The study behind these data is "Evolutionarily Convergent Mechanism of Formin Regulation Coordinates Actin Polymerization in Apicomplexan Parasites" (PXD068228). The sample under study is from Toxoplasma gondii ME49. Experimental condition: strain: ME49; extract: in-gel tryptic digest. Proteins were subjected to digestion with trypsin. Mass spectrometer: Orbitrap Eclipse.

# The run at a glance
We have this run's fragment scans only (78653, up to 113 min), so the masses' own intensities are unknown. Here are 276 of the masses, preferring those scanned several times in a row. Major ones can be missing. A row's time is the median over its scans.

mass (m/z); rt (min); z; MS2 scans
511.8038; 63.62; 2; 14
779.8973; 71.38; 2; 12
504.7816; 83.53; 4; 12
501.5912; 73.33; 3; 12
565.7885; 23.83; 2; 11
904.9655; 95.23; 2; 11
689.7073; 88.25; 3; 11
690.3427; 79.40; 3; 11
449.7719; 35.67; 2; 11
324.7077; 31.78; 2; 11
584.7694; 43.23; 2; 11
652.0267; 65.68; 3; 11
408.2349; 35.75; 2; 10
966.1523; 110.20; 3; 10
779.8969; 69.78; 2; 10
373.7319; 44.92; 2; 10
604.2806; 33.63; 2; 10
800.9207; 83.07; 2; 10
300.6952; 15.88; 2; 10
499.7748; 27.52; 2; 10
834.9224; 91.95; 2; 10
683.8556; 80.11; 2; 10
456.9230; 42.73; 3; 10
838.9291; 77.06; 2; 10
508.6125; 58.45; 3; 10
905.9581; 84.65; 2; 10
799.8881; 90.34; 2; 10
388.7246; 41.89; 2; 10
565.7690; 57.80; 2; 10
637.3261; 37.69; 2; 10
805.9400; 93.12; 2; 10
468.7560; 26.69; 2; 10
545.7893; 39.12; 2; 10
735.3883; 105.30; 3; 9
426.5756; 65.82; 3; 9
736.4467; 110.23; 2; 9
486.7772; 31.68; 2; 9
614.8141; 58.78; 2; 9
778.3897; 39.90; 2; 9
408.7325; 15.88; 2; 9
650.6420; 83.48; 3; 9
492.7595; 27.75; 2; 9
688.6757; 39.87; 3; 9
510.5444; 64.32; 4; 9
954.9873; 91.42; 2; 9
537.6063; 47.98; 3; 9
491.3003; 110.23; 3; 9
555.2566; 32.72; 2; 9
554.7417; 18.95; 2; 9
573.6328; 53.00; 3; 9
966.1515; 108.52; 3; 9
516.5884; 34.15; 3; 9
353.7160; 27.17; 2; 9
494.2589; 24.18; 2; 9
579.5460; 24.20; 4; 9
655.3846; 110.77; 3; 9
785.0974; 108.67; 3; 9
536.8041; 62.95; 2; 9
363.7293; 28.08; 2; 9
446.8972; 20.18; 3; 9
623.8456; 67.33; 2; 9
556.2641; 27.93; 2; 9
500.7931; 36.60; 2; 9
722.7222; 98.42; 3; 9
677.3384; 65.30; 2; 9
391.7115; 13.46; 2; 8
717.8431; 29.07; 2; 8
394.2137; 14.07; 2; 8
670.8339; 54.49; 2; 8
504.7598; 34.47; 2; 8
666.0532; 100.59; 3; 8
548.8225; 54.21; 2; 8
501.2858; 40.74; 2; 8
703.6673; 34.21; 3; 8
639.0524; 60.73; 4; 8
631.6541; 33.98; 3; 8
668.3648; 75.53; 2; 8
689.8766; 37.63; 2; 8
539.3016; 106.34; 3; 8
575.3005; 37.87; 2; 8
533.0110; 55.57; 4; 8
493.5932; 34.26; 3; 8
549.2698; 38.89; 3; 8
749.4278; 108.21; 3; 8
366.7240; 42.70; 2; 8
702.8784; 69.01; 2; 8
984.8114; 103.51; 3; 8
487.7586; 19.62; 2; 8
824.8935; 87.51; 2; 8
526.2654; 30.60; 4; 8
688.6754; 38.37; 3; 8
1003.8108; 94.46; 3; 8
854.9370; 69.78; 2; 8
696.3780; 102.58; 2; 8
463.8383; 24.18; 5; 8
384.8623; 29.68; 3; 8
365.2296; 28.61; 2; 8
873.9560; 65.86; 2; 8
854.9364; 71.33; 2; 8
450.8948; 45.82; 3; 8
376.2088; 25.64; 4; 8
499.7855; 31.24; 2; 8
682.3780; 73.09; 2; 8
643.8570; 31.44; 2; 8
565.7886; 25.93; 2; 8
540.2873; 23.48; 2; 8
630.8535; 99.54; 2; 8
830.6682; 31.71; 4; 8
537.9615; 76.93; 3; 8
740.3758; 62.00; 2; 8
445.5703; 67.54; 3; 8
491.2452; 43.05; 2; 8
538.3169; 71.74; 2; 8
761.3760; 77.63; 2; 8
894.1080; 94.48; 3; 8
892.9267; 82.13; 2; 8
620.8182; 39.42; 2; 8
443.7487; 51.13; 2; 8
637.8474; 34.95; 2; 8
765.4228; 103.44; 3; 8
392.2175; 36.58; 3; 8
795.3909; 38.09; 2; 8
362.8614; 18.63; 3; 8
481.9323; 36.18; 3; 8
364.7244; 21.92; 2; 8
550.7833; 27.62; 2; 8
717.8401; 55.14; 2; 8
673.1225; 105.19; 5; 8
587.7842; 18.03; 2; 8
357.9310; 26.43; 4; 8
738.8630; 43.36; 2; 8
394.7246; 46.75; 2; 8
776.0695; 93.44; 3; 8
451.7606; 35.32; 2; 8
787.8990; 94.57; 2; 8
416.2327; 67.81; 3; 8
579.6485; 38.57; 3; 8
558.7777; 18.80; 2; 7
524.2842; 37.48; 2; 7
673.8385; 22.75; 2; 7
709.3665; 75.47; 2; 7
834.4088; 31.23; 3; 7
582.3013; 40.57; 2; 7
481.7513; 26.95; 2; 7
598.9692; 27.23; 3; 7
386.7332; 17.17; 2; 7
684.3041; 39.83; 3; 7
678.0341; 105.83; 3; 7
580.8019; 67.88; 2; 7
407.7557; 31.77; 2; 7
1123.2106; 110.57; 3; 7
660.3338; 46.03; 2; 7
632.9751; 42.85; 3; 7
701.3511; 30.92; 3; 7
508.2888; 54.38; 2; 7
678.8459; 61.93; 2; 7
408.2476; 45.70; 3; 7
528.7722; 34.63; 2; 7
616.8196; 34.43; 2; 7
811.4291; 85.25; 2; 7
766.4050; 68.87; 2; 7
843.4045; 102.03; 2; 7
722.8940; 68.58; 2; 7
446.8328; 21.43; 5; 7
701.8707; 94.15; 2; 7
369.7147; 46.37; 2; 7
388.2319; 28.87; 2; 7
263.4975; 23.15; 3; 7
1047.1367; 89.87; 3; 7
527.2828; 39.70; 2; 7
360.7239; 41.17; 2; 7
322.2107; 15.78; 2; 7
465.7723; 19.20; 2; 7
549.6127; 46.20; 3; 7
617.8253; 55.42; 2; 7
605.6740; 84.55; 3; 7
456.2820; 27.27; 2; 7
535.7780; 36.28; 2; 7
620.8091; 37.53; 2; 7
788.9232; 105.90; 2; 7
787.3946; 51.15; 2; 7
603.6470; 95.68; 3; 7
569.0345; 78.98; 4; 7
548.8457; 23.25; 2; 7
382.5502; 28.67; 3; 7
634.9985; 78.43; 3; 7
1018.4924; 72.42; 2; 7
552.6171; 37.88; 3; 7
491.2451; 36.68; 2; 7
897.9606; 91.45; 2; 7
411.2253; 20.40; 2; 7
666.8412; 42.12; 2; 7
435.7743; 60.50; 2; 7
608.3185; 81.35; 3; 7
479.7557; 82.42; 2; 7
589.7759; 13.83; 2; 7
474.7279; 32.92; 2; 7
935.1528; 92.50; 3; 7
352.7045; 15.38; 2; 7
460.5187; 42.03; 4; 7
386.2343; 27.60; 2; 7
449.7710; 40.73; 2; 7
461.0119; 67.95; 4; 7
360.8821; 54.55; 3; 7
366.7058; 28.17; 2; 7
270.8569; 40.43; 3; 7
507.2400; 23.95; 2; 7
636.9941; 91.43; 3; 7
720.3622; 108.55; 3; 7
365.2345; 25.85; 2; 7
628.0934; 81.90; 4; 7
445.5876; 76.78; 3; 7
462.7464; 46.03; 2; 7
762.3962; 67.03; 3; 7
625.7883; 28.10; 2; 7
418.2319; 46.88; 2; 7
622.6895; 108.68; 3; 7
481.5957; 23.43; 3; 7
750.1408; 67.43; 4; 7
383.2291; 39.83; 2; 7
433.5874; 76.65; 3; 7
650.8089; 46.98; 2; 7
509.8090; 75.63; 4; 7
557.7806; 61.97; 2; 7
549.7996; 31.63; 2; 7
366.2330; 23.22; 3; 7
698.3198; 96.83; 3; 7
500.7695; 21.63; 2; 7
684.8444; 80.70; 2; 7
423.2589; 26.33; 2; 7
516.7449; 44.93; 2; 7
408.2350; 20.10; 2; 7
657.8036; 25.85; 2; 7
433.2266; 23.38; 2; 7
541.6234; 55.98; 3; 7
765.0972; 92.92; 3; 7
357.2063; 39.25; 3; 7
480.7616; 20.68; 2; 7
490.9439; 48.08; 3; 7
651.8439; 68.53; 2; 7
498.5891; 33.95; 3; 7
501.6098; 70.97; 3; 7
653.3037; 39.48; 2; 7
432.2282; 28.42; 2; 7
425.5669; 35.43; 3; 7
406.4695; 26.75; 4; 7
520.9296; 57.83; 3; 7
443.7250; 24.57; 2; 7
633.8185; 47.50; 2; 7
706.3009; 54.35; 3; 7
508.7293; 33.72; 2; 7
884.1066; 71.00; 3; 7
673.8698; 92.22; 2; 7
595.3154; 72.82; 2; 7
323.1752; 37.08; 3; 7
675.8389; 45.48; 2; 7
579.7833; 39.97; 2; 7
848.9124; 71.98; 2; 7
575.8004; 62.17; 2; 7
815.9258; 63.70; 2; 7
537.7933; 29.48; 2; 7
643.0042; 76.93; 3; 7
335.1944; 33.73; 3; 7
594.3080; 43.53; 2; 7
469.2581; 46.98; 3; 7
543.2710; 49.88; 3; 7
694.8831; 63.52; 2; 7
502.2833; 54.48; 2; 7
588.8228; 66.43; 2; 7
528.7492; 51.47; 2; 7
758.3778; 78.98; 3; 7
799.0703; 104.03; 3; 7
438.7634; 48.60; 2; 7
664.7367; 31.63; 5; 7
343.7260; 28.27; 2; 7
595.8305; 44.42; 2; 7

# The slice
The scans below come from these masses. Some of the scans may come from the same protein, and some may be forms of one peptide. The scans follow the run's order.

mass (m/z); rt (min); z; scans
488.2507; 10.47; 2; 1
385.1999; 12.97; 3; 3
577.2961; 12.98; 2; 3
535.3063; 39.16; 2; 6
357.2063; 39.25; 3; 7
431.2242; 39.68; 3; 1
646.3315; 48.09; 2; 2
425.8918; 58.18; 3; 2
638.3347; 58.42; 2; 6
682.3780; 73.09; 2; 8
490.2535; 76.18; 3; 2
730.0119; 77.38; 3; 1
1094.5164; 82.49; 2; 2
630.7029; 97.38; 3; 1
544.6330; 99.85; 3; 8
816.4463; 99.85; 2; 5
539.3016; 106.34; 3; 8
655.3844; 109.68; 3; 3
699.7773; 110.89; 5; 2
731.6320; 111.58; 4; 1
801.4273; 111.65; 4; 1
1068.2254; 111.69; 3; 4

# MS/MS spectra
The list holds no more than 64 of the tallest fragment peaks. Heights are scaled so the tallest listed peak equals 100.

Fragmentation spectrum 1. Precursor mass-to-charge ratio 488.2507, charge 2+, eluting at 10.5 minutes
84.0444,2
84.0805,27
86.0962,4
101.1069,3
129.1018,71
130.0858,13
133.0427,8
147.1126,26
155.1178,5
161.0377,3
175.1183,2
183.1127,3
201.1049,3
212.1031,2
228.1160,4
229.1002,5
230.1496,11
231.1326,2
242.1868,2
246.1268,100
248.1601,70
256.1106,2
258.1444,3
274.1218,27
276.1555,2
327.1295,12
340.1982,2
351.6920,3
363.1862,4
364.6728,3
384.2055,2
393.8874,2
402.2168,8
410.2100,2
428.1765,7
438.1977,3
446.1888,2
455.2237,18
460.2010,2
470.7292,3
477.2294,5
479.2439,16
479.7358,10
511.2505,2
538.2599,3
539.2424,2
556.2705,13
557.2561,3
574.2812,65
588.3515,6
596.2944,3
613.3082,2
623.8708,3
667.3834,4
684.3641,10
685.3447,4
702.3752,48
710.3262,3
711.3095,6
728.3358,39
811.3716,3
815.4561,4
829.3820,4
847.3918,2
Interpretation: C(cam)IKPNDTK (99%)
Assignments: immonium K-NH3 = 84.0805, immonium L/I = 86.0962, immonium K = 101.1069, y1-H2O = 129.1018, y1-NH3 = 130.0858, a1 = 133.0427, y1 = 147.1126, internal-PN = 212.1031, y2-H2O = 230.1496, y2-NH3 = 231.1326, internal-IK = 242.1868, a2 = 246.1268, y2 = 248.1601, b2-H2O = 256.1106, b2 = 274.1218, internal-PND = 327.1295, internal-KPN = 340.1982, y6++ = 351.6920, y3 = 363.1862, b6++ = 364.6728, b3-H2O = 384.2055, b3 = 402.2168, internal-PNDT = 428.1765, internal-KPND = 455.2237, y4-NH3 = 460.2010, y4 = 477.2294, precursor-H2O++ = 479.2439, precursor-NH3++ = 479.7358, y5-H2O = 556.2705, y5-NH3 = 557.2561, y5 = 574.2812, b5 = 613.3082, y6-H2O = 684.3641, y6-NH3 = 685.3447, y6 = 702.3752, b6-H2O = 710.3262, b6-NH3 = 711.3095, b6 = 728.3358, b7-H2O = 811.3716, y7 = 815.4561, b7 = 829.3820

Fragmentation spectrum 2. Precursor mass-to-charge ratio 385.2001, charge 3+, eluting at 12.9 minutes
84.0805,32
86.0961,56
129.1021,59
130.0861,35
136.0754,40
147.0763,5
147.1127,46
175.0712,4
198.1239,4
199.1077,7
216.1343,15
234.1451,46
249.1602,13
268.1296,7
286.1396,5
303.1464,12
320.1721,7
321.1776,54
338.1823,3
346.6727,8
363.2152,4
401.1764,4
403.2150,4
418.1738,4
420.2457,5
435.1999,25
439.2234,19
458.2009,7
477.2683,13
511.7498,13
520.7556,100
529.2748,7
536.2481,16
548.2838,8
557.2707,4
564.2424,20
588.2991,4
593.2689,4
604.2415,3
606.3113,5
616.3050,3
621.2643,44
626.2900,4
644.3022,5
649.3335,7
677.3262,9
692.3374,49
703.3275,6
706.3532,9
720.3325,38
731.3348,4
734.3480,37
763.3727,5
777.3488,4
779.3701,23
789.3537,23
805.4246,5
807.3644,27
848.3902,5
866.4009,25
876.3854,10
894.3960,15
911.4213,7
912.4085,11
Interpretation: LYRDEGVSSK (99%)
Assignments: immonium K-NH3 = 84.0805, immonium L/I = 86.0961, y1-H2O = 129.1021, y1-NH3 = 130.0861, immonium Y = 136.0754, internal-SS-CO = 147.0763, y1 = 147.1127, internal-SS = 175.0712, y2-H2O = 216.1343, y2 = 234.1451, a2 = 249.1602, internal-EGV-H2O = 268.1296, internal-EGV = 286.1396, internal-YR = 320.1721, y3 = 321.1776, internal-RDE = 401.1764, y4-NH3 = 403.2150, y4 = 420.2457, internal-YRD = 435.1999, y8++ = 439.2234, internal-RDEG = 458.2009, y5 = 477.2683, y9-H2O++ = 511.7498, y9++ = 520.7556, b4 = 548.2838, internal-YRDE = 564.2424, y6-H2O = 588.2991, y6 = 606.3113, a5 = 649.3335, b5 = 677.3262, y7-H2O = 703.3275, a6 = 706.3532, b6 = 734.3480

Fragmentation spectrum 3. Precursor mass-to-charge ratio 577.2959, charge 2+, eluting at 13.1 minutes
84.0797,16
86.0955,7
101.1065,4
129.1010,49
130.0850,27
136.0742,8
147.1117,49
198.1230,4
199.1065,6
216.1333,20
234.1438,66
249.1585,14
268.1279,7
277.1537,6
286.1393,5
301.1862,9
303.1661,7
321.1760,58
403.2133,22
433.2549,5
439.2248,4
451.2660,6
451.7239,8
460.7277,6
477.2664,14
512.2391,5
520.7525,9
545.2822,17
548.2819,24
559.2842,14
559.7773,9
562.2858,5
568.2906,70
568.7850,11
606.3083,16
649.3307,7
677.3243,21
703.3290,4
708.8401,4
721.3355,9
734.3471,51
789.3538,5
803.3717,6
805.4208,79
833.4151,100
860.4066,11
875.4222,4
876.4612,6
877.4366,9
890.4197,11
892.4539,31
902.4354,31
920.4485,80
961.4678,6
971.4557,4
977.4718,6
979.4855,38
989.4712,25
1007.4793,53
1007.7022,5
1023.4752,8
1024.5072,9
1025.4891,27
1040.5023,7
Same neutral mass as scan 2, in a different charge state and at about the same time. The peaks in common include that scan's b6, y1, y2, y3, y5, y6, y8++ and y9++.
Interpretation: LYRDEGVSSK (99%)
Assignments: immonium K-NH3 = 84.0797, immonium L/I = 86.0955, immonium K = 101.1065, y1-H2O = 129.1010, y1-NH3 = 130.0850, immonium Y = 136.0742, y1 = 147.1117, y2-H2O = 216.1333, y2 = 234.1438, a2 = 249.1585, internal-EGV-H2O = 268.1279, b2 = 277.1537, internal-EGV = 286.1393, y3-H2O = 303.1661, y3 = 321.1760, y4-NH3 = 403.2133, b3 = 433.2549, y8++ = 439.2248, b8-H2O++ = 451.7239, b8++ = 460.7277, y5 = 477.2664, y9-NH3++ = 512.2391, y9++ = 520.7525, b4 = 548.2819, precursor-H2O++ = 568.2906, precursor-NH3++ = 568.7850, y6 = 606.3083, a5 = 649.3307, b5 = 677.3243, y7-H2O = 703.3290, y7 = 721.3355, b6 = 734.3471, a7 = 805.4208, b7 = 833.4151, y8-NH3 = 860.4066, y8 = 877.4366, a8 = 892.4539, b8-H2O = 902.4354, b8 = 920.4485, a9 = 979.4855, b9-H2O = 989.4712, b9 = 1007.4793, y9-NH3 = 1023.4752, y9 = 1040.5023

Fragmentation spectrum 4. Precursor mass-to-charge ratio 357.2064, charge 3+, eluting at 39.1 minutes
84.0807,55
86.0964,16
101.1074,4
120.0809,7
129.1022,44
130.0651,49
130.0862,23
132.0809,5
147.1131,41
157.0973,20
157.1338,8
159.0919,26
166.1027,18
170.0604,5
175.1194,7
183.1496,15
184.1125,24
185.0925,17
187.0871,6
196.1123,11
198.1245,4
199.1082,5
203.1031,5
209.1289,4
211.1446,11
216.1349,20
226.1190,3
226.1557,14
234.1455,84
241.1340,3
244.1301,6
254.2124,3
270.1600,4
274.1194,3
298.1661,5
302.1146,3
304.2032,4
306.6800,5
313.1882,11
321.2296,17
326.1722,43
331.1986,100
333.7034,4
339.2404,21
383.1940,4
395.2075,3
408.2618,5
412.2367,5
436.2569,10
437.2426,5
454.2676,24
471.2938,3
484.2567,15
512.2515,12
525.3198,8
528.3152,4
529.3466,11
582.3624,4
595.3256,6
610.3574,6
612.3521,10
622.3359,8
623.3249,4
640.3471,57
Interpretation: KPLDWVPSK (99%)
Assignments: immonium K-NH3 = 84.0807, immonium L/I = 86.0964, a1 = 101.1074, y1-H2O = 129.1022, y1-NH3 = 130.0862, y1 = 147.1131, y3-H2O++ = 157.0973, immonium W = 159.0919, y3++ = 166.1027, internal-PL-CO = 183.1496, internal-PS = 185.0925, b2-NH3 = 209.1289, internal-PL = 211.1446, y2-H2O = 216.1349, b2 = 226.1557, y2 = 234.1455, internal-DW-CO = 274.1194, internal-DW = 302.1146, y3-H2O = 313.1882, b3-H2O = 321.2296, internal-PLD = 326.1722, y3 = 331.1986, b3 = 339.2404, b4-H2O = 436.2569, b4-NH3 = 437.2426, b4 = 454.2676, internal-PLDW = 512.2515, a5 = 612.3521, b5-H2O = 622.3359, b5-NH3 = 623.3249, b5 = 640.3471

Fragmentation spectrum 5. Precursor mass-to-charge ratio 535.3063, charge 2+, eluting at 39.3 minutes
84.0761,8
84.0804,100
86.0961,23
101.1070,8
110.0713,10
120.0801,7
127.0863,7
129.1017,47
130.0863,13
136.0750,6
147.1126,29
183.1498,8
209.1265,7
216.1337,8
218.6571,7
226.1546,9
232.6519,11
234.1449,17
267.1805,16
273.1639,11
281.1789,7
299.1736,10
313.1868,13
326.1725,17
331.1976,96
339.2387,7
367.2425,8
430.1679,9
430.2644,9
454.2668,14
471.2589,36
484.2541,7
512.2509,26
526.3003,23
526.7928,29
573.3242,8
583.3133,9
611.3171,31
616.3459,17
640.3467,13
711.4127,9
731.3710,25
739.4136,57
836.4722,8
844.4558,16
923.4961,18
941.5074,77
Same neutral mass as scan 4, in a different charge state and at about the same time. The peaks in common include that scan's b2, b3, b4, b5, y1, y2 and y3.
Interpretation: KPLDWVPSK (99%)
Assignments: immonium K-NH3 = 84.0804, immonium L/I = 86.0961, a1 = 101.1070, y1-H2O = 129.1017, y1-NH3 = 130.0863, y1 = 147.1126, b2-NH3 = 209.1265, y2-H2O = 216.1337, b2 = 226.1546, y2 = 234.1449, y3-H2O = 313.1868, internal-PLD = 326.1725, y3 = 331.1976, b3 = 339.2387, y4 = 430.2644, b4 = 454.2668, y8++ = 471.2589, internal-PLDW = 512.2509, precursor-H2O++ = 526.3003, precursor-NH3++ = 526.7928, internal-PLDWV = 611.3171, y5 = 616.3459, b5 = 640.3467, y6 = 731.3710, b6 = 739.4136, b7 = 836.4722, y7 = 844.4558, b8 = 923.4961, y8 = 941.5074

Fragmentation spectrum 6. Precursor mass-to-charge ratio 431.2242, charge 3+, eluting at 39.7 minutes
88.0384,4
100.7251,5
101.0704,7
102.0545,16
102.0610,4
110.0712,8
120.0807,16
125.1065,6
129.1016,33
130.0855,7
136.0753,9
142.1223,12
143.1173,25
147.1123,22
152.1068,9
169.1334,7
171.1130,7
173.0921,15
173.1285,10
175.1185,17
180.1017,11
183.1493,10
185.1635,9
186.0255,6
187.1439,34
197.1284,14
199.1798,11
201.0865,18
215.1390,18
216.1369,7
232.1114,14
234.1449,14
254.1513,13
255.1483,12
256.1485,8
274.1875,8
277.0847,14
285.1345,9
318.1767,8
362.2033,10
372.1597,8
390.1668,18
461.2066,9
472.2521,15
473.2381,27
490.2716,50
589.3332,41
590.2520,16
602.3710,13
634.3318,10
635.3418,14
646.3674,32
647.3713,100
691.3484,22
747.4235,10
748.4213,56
Interpretation: AEIM(ox)EIVQQSK (99%)
Assignments: immonium Q = 101.0704, immonium E = 102.0545, y1-H2O = 129.1016, y1-NH3 = 130.0855, y1 = 147.1123, a2 = 173.0921, b2 = 201.0865, y2-H2O = 216.1369, y2 = 234.1449, y3 = 362.2033, internal-EIM(ox)-H2O = 372.1597, internal-EIM(ox) = 390.1668, b4 = 461.2066, y4-H2O = 472.2521, y4-NH3 = 473.2381, y4 = 490.2716, y5 = 589.3332, b5 = 590.2520

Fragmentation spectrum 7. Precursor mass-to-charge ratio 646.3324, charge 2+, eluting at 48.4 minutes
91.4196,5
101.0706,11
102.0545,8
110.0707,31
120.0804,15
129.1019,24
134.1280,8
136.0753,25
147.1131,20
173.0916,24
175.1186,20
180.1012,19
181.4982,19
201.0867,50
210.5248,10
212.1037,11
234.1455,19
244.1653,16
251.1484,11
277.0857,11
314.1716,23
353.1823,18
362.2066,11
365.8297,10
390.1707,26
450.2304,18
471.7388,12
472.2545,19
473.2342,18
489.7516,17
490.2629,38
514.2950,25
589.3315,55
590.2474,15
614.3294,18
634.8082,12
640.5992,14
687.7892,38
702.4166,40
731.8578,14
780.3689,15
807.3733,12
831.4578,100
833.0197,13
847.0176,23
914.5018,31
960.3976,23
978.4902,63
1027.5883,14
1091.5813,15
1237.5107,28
The same neutral mass as scan 6, in a different charge state, but 9 min later. Shared peaks include that scan's b2, b5, y1, y2, y3, y4 and y5.
Interpretation: AEIM(ox)EIVQQSK (99%)
Assignments: immonium Q = 101.0706, immonium E = 102.0545, y1-H2O = 129.1019, y1 = 147.1131, a2 = 173.0916, b2 = 201.0867, y2 = 234.1455, internal-M(ox)E = 277.0857, b3 = 314.1716, y3 = 362.2066, internal-EIM(ox) = 390.1707, y4-H2O = 472.2545, y4-NH3 = 473.2342, y8++ = 489.7516, y4 = 490.2629, y5 = 589.3315, b5 = 590.2474, precursor-CH4SO++ = 614.3294, y6 = 702.4166, y7 = 831.4578, y8-CH4SO = 914.5018, y8 = 978.4902, y9 = 1091.5813

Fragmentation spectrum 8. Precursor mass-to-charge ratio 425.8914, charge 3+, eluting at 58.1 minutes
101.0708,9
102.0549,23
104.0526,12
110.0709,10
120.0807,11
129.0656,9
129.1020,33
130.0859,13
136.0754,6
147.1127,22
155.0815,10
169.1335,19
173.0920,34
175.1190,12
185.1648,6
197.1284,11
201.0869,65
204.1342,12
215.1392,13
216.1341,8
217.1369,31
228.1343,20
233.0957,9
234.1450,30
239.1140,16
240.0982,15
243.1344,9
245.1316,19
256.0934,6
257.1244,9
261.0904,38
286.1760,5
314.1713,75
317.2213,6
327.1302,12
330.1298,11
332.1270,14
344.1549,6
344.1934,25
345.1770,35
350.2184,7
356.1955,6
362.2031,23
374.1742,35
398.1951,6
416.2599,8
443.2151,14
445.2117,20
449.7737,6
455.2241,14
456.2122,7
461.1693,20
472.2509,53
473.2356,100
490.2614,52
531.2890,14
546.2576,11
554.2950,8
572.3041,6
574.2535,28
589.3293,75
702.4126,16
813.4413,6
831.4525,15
Compared with scan 7, this peptide measures about 16.00 Da lighter. The peaks in common include scan 7's b3, y1, y2, y3, y4, y5, y6 and y7. Shifted by that mass: that scan's b5 to 574.2535.
Interpretation: AEIMEIVQQSK (99%)
Assignments: immonium Q = 101.0708, immonium E = 102.0549, immonium M = 104.0526, y1-H2O = 129.1020, y1-NH3 = 130.0859, y1 = 147.1127, a2 = 173.0920, b2 = 201.0869, internal-EI-CO = 215.1392, y2-H2O = 216.1341, internal-IM-CO = 217.1369, internal-VQ = 228.1343, internal-ME-CO = 233.0957, y2 = 234.1450, internal-EI = 243.1344, internal-IM = 245.1316, internal-QQ = 257.1244, internal-ME = 261.0904, a3 = 286.1760, b3 = 314.1713, internal-QQS = 344.1549, y3-H2O = 344.1934, y3-NH3 = 345.1770, internal-VQQ = 356.1955, y3 = 362.2031, internal-EIM = 374.1742, b4 = 445.2117, y4-H2O = 472.2509, y4-NH3 = 473.2356, y4 = 490.2614, a5 = 546.2576, y5-NH3 = 572.3041, b5 = 574.2535, y5 = 589.3293, y6 = 702.4126, y7-H2O = 813.4413, y7 = 831.4525

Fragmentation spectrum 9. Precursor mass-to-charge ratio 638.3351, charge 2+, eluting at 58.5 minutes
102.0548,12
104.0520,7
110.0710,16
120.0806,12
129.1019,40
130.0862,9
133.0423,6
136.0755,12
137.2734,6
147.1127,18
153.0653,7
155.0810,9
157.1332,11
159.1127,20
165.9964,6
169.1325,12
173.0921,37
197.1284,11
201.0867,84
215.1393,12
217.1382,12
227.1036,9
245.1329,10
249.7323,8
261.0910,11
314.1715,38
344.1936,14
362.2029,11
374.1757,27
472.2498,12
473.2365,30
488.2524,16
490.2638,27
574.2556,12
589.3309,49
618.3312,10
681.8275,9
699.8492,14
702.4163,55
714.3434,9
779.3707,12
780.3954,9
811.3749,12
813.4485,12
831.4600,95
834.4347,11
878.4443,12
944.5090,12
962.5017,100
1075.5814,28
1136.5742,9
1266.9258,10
The same neutral mass as scan 8, in a different charge state and at about the same time. Shared peaks include scan 8's b3, b5, y1, y3, y4, y5, y6 and y7.
Interpretation: AEIMEIVQQSK (99%)
Assignments: immonium E = 102.0548, immonium M = 104.0520, y1-H2O = 129.1019, y1-NH3 = 130.0862, y1 = 147.1127, a2 = 173.0921, b2 = 201.0867, internal-IM-CO = 217.1382, internal-IM = 245.1329, internal-ME = 261.0910, b3 = 314.1715, y3-H2O = 344.1936, y3 = 362.2029, internal-EIM = 374.1757, y4-H2O = 472.2498, y4-NH3 = 473.2365, y4 = 490.2638, b5 = 574.2556, y5 = 589.3309, y6 = 702.4163, y7-H2O = 813.4485, y7 = 831.4600, y8 = 962.5017, y9 = 1075.5814

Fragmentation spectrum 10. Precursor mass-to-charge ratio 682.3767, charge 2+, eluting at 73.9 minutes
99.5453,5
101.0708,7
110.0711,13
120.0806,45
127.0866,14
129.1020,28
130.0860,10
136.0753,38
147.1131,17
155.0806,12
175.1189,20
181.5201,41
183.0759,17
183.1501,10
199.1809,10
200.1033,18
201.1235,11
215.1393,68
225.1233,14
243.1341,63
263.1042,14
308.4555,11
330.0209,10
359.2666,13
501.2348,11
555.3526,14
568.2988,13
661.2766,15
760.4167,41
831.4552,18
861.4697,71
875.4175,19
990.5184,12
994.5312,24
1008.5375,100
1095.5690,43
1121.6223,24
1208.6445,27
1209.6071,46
Interpretation: ELIFTSNAEVIK (99%)
Assignments: immonium F = 120.0806, y1-H2O = 129.1020, y1-NH3 = 130.0860, y1 = 147.1131, a2 = 215.1393, b2-H2O = 225.1233, b2 = 243.1341, y3 = 359.2666, y7 = 760.4167, y8 = 861.4697, y9-H2O = 990.5184, y9 = 1008.5375, y10 = 1121.6223

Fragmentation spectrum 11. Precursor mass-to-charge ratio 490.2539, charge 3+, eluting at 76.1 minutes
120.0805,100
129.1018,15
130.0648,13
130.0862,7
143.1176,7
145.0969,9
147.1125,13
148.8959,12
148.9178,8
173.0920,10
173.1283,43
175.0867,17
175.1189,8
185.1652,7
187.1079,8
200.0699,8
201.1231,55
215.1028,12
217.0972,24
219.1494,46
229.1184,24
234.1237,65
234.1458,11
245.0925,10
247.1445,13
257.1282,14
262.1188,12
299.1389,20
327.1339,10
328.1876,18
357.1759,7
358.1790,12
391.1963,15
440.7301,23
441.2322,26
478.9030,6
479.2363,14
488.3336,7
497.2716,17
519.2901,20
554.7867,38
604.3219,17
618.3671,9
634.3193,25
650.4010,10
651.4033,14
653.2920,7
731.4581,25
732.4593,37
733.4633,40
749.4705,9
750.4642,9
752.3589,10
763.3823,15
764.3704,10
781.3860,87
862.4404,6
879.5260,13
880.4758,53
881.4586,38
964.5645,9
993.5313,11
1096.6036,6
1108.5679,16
Interpretation: NFVDIVFDRESK (99%)
Assignments: immonium F = 120.0805, y1-H2O = 129.1018, y1-NH3 = 130.0862, y1 = 147.1125, y3-H2O++ = 173.0920, internal-VD-CO = 187.1079, internal-DI-CO = 201.1231, internal-VD = 215.1028, internal-FV-CO = 219.1494, internal-DI = 229.1184, a2 = 234.1237, y2 = 234.1458, b2-NH3 = 245.0925, internal-FV = 247.1445, b2 = 262.1188, internal-VDI = 328.1876, y6++ = 391.1963, y7++ = 440.7301, y8++ = 497.2716, y4 = 519.2901, y9++ = 554.7867, y10++ = 604.3219, y5 = 634.3193, y6-H2O = 763.3823, y6 = 781.3860, y7-H2O = 862.4404, y8 = 993.5313, y9 = 1108.5679

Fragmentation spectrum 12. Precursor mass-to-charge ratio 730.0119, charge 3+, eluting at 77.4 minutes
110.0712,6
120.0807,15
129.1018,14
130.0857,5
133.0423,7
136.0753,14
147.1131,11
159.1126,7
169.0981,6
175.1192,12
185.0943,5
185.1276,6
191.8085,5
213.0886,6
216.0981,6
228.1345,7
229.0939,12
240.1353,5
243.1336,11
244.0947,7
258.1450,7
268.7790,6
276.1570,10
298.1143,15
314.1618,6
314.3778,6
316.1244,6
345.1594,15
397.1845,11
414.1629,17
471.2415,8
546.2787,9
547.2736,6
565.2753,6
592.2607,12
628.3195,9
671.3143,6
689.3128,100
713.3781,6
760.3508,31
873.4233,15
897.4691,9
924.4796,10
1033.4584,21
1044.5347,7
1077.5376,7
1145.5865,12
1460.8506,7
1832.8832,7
Interpretation: NNSVLAALEDQC(cam)LAPGGSDEK (90%)
Assignments: y1-H2O = 129.1018, y1-NH3 = 130.0857, immonium C(cam) = 133.0423, y1 = 147.1131, internal-AP = 169.0981, internal-LA = 185.1276, internal-DQ-CO = 216.0981, b2 = 229.0939, internal-LE = 243.1336, internal-DQ = 244.0947, y2-H2O = 258.1450, y2 = 276.1570, b3-H2O = 298.1143, b3 = 316.1244, y7++ = 345.1594, b4-H2O = 397.1845, internal-PGGSD = 414.1629, y6 = 592.2607, y7 = 689.3128, y8 = 760.3508, y9 = 873.4233, y10 = 1033.4584

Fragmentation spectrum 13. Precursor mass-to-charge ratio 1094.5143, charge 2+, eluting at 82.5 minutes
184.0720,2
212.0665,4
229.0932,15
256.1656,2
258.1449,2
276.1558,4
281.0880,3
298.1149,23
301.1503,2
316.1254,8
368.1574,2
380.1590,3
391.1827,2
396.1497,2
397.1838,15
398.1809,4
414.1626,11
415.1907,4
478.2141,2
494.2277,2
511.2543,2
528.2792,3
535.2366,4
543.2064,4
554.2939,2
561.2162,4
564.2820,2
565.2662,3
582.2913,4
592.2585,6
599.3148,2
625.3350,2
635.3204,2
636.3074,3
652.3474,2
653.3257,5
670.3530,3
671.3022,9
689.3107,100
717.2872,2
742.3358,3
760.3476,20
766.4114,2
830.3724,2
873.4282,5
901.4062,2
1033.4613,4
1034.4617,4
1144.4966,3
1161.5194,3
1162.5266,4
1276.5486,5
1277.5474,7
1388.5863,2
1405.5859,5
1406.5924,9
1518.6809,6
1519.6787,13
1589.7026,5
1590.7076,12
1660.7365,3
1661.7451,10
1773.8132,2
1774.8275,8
The same neutral mass as scan 12, at another charge, but 5 min later. Recurring here: that scan's b2, b3, y2, y6, y7, y8, y9 and y10.
Interpretation: NNSVLAALEDQC(cam)LAPGGSDEK (99%)
Assignments: b2-NH3 = 212.0665, b2 = 229.0932, internal-LAA = 256.1656, y2-H2O = 258.1449, y2 = 276.1558, b3-H2O = 298.1149, internal-NSV = 301.1503, b3 = 316.1254, y3 = 391.1827, b4-H2O = 397.1838, internal-PGGSD = 414.1626, b4 = 415.1907, y4 = 478.2141, b5-NH3 = 511.2543, b5 = 528.2792, y5 = 535.2366, internal-PGGSDE = 543.2064, b6-NH3 = 582.2913, y6 = 592.2585, b6 = 599.3148, b7-H2O = 652.3474, b7-NH3 = 653.3257, b7 = 670.3530, y7-H2O = 671.3022, y7 = 689.3107, y8-H2O = 742.3358, y8 = 760.3476, b8-NH3 = 766.4114, y9 = 873.4282, y10 = 1033.4613, y10 13C = 1034.4617, y11-NH3 = 1144.4966, y11 = 1161.5194, y12 = 1276.5486, y12 13C = 1277.5474, y13 = 1405.5859, y13 13C = 1406.5924, y14 = 1518.6809, y15 = 1589.7026, y16 = 1660.7365

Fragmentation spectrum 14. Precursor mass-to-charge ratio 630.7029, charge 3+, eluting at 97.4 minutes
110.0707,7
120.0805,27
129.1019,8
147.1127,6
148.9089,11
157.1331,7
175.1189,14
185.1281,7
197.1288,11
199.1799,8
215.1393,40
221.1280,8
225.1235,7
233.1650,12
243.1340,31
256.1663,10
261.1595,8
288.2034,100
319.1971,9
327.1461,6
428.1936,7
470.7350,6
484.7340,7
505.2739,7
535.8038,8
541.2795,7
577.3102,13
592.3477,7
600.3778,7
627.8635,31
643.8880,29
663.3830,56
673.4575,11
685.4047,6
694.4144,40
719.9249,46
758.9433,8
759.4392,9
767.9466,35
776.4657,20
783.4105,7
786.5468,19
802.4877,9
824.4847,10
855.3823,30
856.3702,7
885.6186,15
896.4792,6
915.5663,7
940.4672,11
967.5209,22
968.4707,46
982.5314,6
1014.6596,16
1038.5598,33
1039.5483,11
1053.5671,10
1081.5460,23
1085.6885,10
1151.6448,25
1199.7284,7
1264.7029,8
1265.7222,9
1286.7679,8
Relative to scan 10, this peptide measures about 526.35 Da heavier. Recurring here: scan 10's b2 and y1. Shifted by that mass: that scan's y3 to 885.6186 (y8 here), y7 to 1286.7679 (y12 here).
Interpretation: ELIFTSNAEVIKILTAK (99%)
Assignments: immonium F = 120.0805, y1-H2O = 129.1019, y1 = 147.1127, a2 = 215.1393, b2-H2O = 225.1235, b2 = 243.1340, y3 = 319.1971, y11++ = 600.3778, y12++ = 643.8880, y6 = 673.4575, y13-H2O++ = 685.4047, y13++ = 694.4144, y14-H2O++ = 758.9433, y14-NH3++ = 759.4392, y14++ = 767.9466, y7 = 786.5468, y15++ = 824.4847, y8 = 885.6186, y9 = 1014.6596, y10 = 1085.6885, y11 = 1199.7284, y12 = 1286.7679

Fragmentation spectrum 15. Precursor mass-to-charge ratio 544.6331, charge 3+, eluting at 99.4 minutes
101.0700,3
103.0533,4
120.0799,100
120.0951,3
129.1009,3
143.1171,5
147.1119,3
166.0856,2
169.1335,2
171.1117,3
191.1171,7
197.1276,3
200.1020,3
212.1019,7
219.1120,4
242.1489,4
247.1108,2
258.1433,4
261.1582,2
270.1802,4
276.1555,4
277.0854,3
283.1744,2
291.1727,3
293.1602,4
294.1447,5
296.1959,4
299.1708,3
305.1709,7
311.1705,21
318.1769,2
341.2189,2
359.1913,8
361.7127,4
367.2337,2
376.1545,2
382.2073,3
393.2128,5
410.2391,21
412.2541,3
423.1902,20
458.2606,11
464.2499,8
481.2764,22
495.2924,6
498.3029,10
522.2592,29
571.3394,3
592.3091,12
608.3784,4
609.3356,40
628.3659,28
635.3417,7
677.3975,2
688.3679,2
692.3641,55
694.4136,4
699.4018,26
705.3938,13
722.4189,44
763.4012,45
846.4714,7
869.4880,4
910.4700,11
Interpretation: NPVVAQLFAGIVM(ox)EK (99%)
Assignments: immonium Q = 101.0700, immonium F = 120.0799, y1-H2O = 129.1009, internal-VA-CO = 143.1171, y1 = 147.1119, internal-PV-CO = 169.1335, internal-VA = 171.1117, internal-FA-CO = 191.1171, internal-PV = 197.1276, internal-AQ = 200.1020, b2 = 212.1019, internal-FA = 219.1120, internal-QL = 242.1489, internal-VM(ox) = 247.1108, y2-H2O = 258.1433, internal-LF = 261.1582, internal-VVA = 270.1802, y2 = 276.1555, internal-M(ox)E = 277.0854, a3 = 283.1744, b3-H2O = 293.1602, b3-NH3 = 294.1447, internal-PVV = 296.1959, internal-VAQ = 299.1708, b3 = 311.1705, y5++ = 318.1769, internal-AGIV = 341.2189, y3-CH4SO = 359.1913, internal-PVVA = 367.2337, internal-VM(ox)E = 376.1545, y7++ = 382.2073, b4-NH3 = 393.2128, b4 = 410.2391, internal-VAQL = 412.2541, y3 = 423.1902, y4-CH4SO = 458.2606, b5-NH3 = 464.2499, b5 = 481.2764, internal-PVVAQ = 495.2924, y4 = 522.2592, b6-NH3 = 592.3091, internal-PVVAQL = 608.3784, b6 = 609.3356, y6-CH4SO = 628.3659, y5 = 635.3417, y6 = 692.3641, y7-CH4SO = 699.4018, b7-NH3 = 705.3938, b7 = 722.4189, y7 = 763.4012, y8-CH4SO = 846.4714, b8 = 869.4880, y8 = 910.4700

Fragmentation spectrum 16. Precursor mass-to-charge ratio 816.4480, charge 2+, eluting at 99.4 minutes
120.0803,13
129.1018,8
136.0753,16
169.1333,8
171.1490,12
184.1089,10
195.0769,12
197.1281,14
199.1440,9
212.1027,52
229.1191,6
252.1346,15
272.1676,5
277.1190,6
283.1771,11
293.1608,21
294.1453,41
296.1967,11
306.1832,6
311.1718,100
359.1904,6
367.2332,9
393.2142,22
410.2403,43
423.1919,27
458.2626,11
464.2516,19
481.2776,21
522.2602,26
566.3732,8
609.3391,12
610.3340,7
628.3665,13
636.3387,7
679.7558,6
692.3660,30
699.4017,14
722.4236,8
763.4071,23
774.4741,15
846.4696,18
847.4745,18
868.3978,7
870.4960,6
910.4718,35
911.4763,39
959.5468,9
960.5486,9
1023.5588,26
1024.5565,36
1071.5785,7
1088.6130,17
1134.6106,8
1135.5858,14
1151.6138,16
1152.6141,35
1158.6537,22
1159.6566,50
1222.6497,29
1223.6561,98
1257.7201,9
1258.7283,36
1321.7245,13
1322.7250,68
Same neutral mass as scan 15, at another charge and at about the same time. Shared peaks include that scan's b5, b6, b7, y3, y4, y6, y7 and y8.
Interpretation: NPVVAQLFAGIVM(ox)EK (99%)
Assignments: immonium F = 120.0803, y1-H2O = 129.1018, internal-PV-CO = 169.1333, internal-VV-CO = 171.1490, a2 = 184.1089, b2-NH3 = 195.0769, internal-PV = 197.1281, internal-VV = 199.1440, b2 = 212.1027, a3 = 283.1771, b3-H2O = 293.1608, b3-NH3 = 294.1453, internal-PVV = 296.1967, b3 = 311.1718, y3-CH4SO = 359.1904, internal-PVVA = 367.2332, b4-NH3 = 393.2142, b4 = 410.2403, y3 = 423.1919, y4-CH4SO = 458.2626, b5-NH3 = 464.2516, b5 = 481.2776, y4 = 522.2602, b6 = 609.3391, y6-CH4SO = 628.3665, y6 = 692.3660, y7-CH4SO = 699.4017, b7 = 722.4236, y7 = 763.4071, y8-CH4SO = 846.4696, y8-CH4SO 13C = 847.4745, y8 = 910.4718, y8 13C = 911.4763, y9 = 1023.5588, y10 = 1151.6138, y11-CH4SO = 1158.6537, y11 = 1222.6497, y12-CH4SO = 1257.7201, y12 = 1321.7245

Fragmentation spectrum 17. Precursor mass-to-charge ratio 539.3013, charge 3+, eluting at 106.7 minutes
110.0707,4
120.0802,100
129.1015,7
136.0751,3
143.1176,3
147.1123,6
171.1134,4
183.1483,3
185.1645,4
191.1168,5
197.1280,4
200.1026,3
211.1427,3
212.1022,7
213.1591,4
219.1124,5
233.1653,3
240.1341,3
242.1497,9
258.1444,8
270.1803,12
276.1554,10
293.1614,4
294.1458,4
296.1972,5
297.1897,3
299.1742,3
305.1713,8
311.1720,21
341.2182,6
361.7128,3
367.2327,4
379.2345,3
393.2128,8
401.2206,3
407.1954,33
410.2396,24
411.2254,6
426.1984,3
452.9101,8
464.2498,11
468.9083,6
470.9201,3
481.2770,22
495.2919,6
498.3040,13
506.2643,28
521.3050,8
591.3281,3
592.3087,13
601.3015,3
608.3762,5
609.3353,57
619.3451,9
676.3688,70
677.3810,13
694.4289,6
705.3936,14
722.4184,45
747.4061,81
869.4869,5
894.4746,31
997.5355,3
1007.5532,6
Against scan 15, this peptide measures about 16.00 Da lighter. Shared peaks include scan 15's b3, b4, b5, b6, b7, b8, y1 and y2. Moved by the same mass: that scan's y3 to 407.1954, y4 to 506.2643, y5 to 619.3451, y6 to 676.3688, y7 to 747.4061.
Interpretation: NPVVAQLFAGIVMEK (99%)
Assignments: immonium F = 120.0802, y1-H2O = 129.1015, internal-VA-CO = 143.1176, y1 = 147.1123, internal-VA = 171.1134, internal-IV-CO = 185.1645, internal-FA-CO = 191.1168, internal-PV = 197.1280, internal-AQ = 200.1026, b2 = 212.1022, internal-IV = 213.1591, internal-FA = 219.1124, internal-QL = 242.1497, y2-H2O = 258.1444, internal-VVA = 270.1803, y2 = 276.1554, b3-H2O = 293.1614, b3-NH3 = 294.1458, internal-PVV = 296.1972, b3 = 311.1720, internal-AGIV = 341.2182, internal-PVVA = 367.2327, b4-NH3 = 393.2128, internal-GIVM = 401.2206, y3 = 407.1954, b4 = 410.2396, b5-NH3 = 464.2498, b5 = 481.2770, internal-PVVAQ = 495.2919, y4 = 506.2643, b6-H2O = 591.3281, b6-NH3 = 592.3087, internal-PVVAQL = 608.3762, b6 = 609.3353, y5 = 619.3451, y6 = 676.3688, a7 = 694.4289, b7-NH3 = 705.3936, b7 = 722.4184, y7 = 747.4061, b8 = 869.4869, y8 = 894.4746, y9 = 1007.5532

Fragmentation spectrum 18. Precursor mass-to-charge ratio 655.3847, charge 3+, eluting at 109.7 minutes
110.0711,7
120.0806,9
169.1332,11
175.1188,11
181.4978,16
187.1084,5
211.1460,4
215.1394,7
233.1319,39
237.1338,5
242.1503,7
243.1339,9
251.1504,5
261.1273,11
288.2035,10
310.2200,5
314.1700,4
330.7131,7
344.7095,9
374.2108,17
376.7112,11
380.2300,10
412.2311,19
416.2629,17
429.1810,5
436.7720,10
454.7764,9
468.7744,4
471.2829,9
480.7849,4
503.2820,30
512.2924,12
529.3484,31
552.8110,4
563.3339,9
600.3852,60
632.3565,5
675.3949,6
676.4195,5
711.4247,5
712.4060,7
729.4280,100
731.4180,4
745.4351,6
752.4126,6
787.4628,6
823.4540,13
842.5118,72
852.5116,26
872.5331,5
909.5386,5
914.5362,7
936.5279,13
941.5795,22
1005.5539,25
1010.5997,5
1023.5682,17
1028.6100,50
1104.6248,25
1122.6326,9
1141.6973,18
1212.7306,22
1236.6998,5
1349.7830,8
Interpretation: M(ox)LIQLHALSVLEALQLR (99%)
Assignments: immonium H = 110.0711, y1 = 175.1188, internal-SV = 187.1084, internal-LE-CO = 215.1394, a2 = 233.1319, internal-IQ = 242.1503, internal-LE = 243.1339, internal-LH = 251.1504, b2 = 261.1273, y2 = 288.2035, internal-LEA = 314.1700, b3 = 374.2108, b6++ = 376.7112, b7++ = 412.2311, y3 = 416.2629, b8++ = 468.7744, b9-H2O++ = 503.2820, b9++ = 512.2924, y4 = 529.3484, b10-H2O++ = 552.8110, y5 = 600.3852, y12++ = 675.3949, y6-H2O = 711.4247, y6-NH3 = 712.4060, y6 = 729.4280, b6 = 752.4126, y14-NH3++ = 787.4628, b7 = 823.4540, y7 = 842.5118, y15++ = 852.5116, b8-CH4SO = 872.5331, b8 = 936.5279, y8 = 941.5795, b9-H2O = 1005.5539, y9-H2O = 1010.5997, b9 = 1023.5682, y9 = 1028.6100, b10-H2O = 1104.6248, b10 = 1122.6326, y10 = 1141.6973, y11 = 1212.7306, y12 = 1349.7830

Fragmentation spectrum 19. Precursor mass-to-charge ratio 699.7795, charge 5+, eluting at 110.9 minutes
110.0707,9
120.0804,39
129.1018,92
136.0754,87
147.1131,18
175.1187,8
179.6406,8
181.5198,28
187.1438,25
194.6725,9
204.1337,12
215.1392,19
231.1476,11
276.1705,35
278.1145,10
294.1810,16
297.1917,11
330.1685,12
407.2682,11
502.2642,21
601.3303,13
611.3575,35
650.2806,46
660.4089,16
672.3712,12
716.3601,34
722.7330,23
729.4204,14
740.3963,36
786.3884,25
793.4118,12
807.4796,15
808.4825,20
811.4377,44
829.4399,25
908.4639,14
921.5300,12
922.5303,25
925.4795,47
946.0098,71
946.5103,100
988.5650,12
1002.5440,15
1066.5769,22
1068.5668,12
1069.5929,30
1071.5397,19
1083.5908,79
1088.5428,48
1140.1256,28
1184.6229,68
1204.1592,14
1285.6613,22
Interpretation: FKPAKVSPNINFLISHTVGDIQYNAEGFLFK (90%)
Assignments: immonium H = 110.0707, immonium F = 120.0804, y1-H2O = 129.1018, immonium Y = 136.0754, y1 = 147.1131, y3++ = 204.1337, b2 = 276.1705, internal-YN = 278.1145, y2 = 294.1810, internal-KPA = 297.1917, y3 = 407.2682, y5 = 611.3575, b12++ = 672.3712, b20+++ = 722.7330, y6 = 740.3963, y7 = 811.4377, y8-NH3 = 908.4639, y8 = 925.4795, b18-H2O++ = 988.5650, b20++ = 1083.5908, y9 = 1088.5428, b21++ = 1140.1256, b22++ = 1204.1592

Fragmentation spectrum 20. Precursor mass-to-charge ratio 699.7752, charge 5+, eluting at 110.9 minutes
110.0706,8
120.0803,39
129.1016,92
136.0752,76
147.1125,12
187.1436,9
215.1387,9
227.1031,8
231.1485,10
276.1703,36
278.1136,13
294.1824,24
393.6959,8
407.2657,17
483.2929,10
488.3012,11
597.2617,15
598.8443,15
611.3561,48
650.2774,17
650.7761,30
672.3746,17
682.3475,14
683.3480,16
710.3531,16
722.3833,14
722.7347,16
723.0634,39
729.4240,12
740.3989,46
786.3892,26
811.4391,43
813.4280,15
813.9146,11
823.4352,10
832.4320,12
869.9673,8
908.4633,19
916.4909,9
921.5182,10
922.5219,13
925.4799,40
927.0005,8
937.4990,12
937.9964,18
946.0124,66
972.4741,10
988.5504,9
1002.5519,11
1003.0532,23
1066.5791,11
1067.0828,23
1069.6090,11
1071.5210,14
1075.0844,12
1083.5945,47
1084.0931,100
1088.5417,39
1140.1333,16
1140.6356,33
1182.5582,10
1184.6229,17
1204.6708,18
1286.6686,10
Same precursor as scan 19 and at about the same time. The peaks in common include that scan's y1, y2, y3, y5, y6, y7, y8 and y9.
Interpretation: FKPAKVSPNINFLISHTVGDIQYNAEGFLFK (90%)
Assignments: immonium H = 110.0706, immonium F = 120.0803, y1-H2O = 129.1016, immonium Y = 136.0752, y1 = 147.1125, b2 = 276.1703, internal-YN = 278.1136, y2 = 294.1824, y3 = 407.2657, internal-PAKVS = 483.2929, b11++ = 598.8443, y5 = 611.3561, b12++ = 672.3746, y6-H2O = 722.3833, b20+++ = 722.7347, b20+++ 13C = 723.0634, y6 = 740.3989, y7 = 811.4391, y8-NH3 = 908.4633, y8 = 925.4799, b18-H2O++ = 988.5504, y9-NH3 = 1071.5210, b20-NH3++ = 1075.0844, b20++ = 1083.5945, b20++ 13C = 1084.0931, y9 = 1088.5417, b21++ = 1140.1333, b21++ 13C = 1140.6356

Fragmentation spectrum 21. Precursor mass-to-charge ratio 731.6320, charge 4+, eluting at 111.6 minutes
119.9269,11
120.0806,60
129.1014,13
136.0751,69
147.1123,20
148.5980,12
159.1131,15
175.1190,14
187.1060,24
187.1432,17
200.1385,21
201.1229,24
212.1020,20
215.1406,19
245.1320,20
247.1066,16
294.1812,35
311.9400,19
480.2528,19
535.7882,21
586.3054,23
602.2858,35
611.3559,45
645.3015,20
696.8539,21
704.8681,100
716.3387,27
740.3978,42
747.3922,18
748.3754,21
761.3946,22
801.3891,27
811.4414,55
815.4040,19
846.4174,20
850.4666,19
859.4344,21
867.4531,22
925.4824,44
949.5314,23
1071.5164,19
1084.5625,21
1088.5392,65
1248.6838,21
Compared with scan 20, the neutral mass is about 571.34 Da lighter. Shared peaks include scan 20's y1, y2, y5, y6, y7, y8 and y9.
Interpretation: VSPNINFLISHTVGDIQYNAEGFLFK (90%)
Assignments: immonium F = 120.0806, y1-H2O = 129.1014, immonium Y = 136.0751, y1 = 147.1123, a2 = 159.1131, b2 = 187.1060, internal-IS = 201.1229, internal-PN = 212.1020, y2 = 294.1812, y5 = 611.3559, y6 = 740.3978, y7 = 811.4414, y8 = 925.4824, y9-NH3 = 1071.5164, y9 = 1088.5392

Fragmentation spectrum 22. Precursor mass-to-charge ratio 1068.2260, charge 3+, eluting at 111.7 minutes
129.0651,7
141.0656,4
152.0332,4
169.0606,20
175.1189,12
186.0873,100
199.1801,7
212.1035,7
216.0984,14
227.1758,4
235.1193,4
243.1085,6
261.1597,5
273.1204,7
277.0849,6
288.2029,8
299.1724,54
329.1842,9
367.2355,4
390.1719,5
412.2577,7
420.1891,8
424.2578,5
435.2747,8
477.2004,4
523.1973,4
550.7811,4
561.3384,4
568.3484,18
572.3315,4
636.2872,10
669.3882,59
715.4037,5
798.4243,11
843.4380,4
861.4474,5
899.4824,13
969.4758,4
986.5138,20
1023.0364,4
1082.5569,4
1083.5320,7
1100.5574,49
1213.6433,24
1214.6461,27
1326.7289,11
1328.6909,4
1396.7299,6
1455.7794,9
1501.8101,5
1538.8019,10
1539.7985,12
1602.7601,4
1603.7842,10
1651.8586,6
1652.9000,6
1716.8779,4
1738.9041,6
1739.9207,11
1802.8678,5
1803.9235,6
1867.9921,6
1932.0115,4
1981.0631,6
Interpretation: GQLIGSQFLSQLQSLM(ox)ELINSTEPHFIR (99%)
Assignments: b2-NH3 = 169.0606, y1 = 175.1189, b2 = 186.0873, internal-LI-CO = 199.1801, internal-SQ = 216.0984, internal-LI = 227.1758, internal-PH = 235.1193, internal-FL = 261.1597, internal-GSQ = 273.1204, internal-M(ox)E = 277.0849, y2 = 288.2029, b3 = 299.1724, internal-LSQ = 329.1842, internal-LM(ox)E = 390.1719, b4 = 412.2577, internal-GSQF = 420.1891, y3 = 435.2747, y9++ = 550.7811, y4 = 572.3315, y5 = 669.3882, y6 = 798.4243, y7 = 899.4824, y8-NH3 = 969.4758, y8 = 986.5138, y9-H2O = 1082.5569, y9-NH3 = 1083.5320, y9 = 1100.5574, y10 = 1213.6433, y10 13C = 1214.6461, y11 = 1326.7289, y12 = 1455.7794, y13-CH4SO = 1538.8019, y13-CH4SO 13C = 1539.7985

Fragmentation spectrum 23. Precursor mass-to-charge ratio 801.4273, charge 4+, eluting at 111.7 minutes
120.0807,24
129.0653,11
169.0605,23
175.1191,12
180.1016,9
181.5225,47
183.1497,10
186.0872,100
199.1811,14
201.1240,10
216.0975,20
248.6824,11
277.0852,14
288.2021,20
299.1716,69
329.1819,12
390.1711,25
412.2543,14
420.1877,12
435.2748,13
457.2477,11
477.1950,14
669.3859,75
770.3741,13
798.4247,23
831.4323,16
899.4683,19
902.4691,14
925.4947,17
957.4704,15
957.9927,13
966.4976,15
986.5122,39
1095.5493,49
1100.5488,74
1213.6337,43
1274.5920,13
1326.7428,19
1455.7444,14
Same neutral mass as scan 22, at another charge and at about the same time. Shared peaks include scan 22's y3, y5, y6, y7, y8, y9, y10 and y11.
Interpretation: GQLIGSQFLSQLQSLM(ox)ELINSTEPHFIR (90%)
Assignments: immonium F = 120.0807, b2-NH3 = 169.0605, y1 = 175.1191, b2 = 186.0872, internal-LS = 201.1240, internal-SQ = 216.0975, internal-M(ox)E = 277.0852, y2 = 288.2021, b3 = 299.1716, internal-LSQ = 329.1819, internal-LM(ox)E = 390.1711, b4 = 412.2543, internal-GSQF = 420.1877, y3 = 435.2748, y5 = 669.3859, y6 = 798.4247, b8 = 831.4323, y7 = 899.4683, y16-NH3++ = 957.4704, y8 = 986.5122, y9 = 1100.5488, y10 = 1213.6337, y11 = 1326.7428, y12 = 1455.7444

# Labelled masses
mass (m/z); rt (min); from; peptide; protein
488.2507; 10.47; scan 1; C(cam)IKPNDTK; Myosin-A (O00934)
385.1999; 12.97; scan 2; LYRDEGVSSK; Myosin-A (O00934)
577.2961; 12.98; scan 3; LYRDEGVSSK; Myosin-A (O00934)
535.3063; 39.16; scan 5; KPLDWVPSK; Myosin-A (O00934)
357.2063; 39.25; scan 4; KPLDWVPSK; Myosin-A (O00934)
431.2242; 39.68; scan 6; AEIM(ox)EIVQQSK; Myosin-A (O00934)
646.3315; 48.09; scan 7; AEIM(ox)EIVQQSK; Myosin-A (O00934)
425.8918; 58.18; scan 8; AEIMEIVQQSK; Myosin-A (O00934)
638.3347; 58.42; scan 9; AEIMEIVQQSK; Myosin-A (O00934)
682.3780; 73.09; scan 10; ELIFTSNAEVIK; Myosin-A (O00934)
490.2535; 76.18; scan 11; NFVDIVFDRESK; Myosin-A (O00934)
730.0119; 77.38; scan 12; NNSVLAALEDQC(cam)LAPGGSDEK; Myosin-A (O00934)
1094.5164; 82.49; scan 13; NNSVLAALEDQC(cam)LAPGGSDEK; Myosin-A (O00934)
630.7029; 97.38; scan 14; ELIFTSNAEVIKILTAK; Myosin-A (O00934)
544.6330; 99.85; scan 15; NPVVAQLFAGIVM(ox)EK; Myosin-A (O00934)
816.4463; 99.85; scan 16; NPVVAQLFAGIVM(ox)EK; Myosin-A (O00934)
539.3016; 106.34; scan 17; NPVVAQLFAGIVMEK; Myosin-A (O00934)
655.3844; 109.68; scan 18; M(ox)LIQLHALSVLEALQLR; Myosin-A (O00934)
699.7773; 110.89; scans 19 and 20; FKPAKVSPNINFLISHTVGDIQYNAEGFLFK; Myosin-A (O00934)
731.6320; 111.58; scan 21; VSPNINFLISHTVGDIQYNAEGFLFK; Myosin-A (O00934)
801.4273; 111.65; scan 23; GQLIGSQFLSQLQSLM(ox)ELINSTEPHFIR; Myosin-A (O00934)
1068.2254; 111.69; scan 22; GQLIGSQFLSQLQSLM(ox)ELINSTEPHFIR; Myosin-A (O00934)

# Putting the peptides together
- Scans 1, 2, 3, 4, 5, 6, 7, 8, 9, 10, 11, 12, 13, 14, 15, 16, 17, 18, 19, 20, 21, 22 and 23: 13 peptides of Myosin-A (O00934). These scans cover residues 498-557, 572-602, 609-634 and 640-701 of its 831 residues.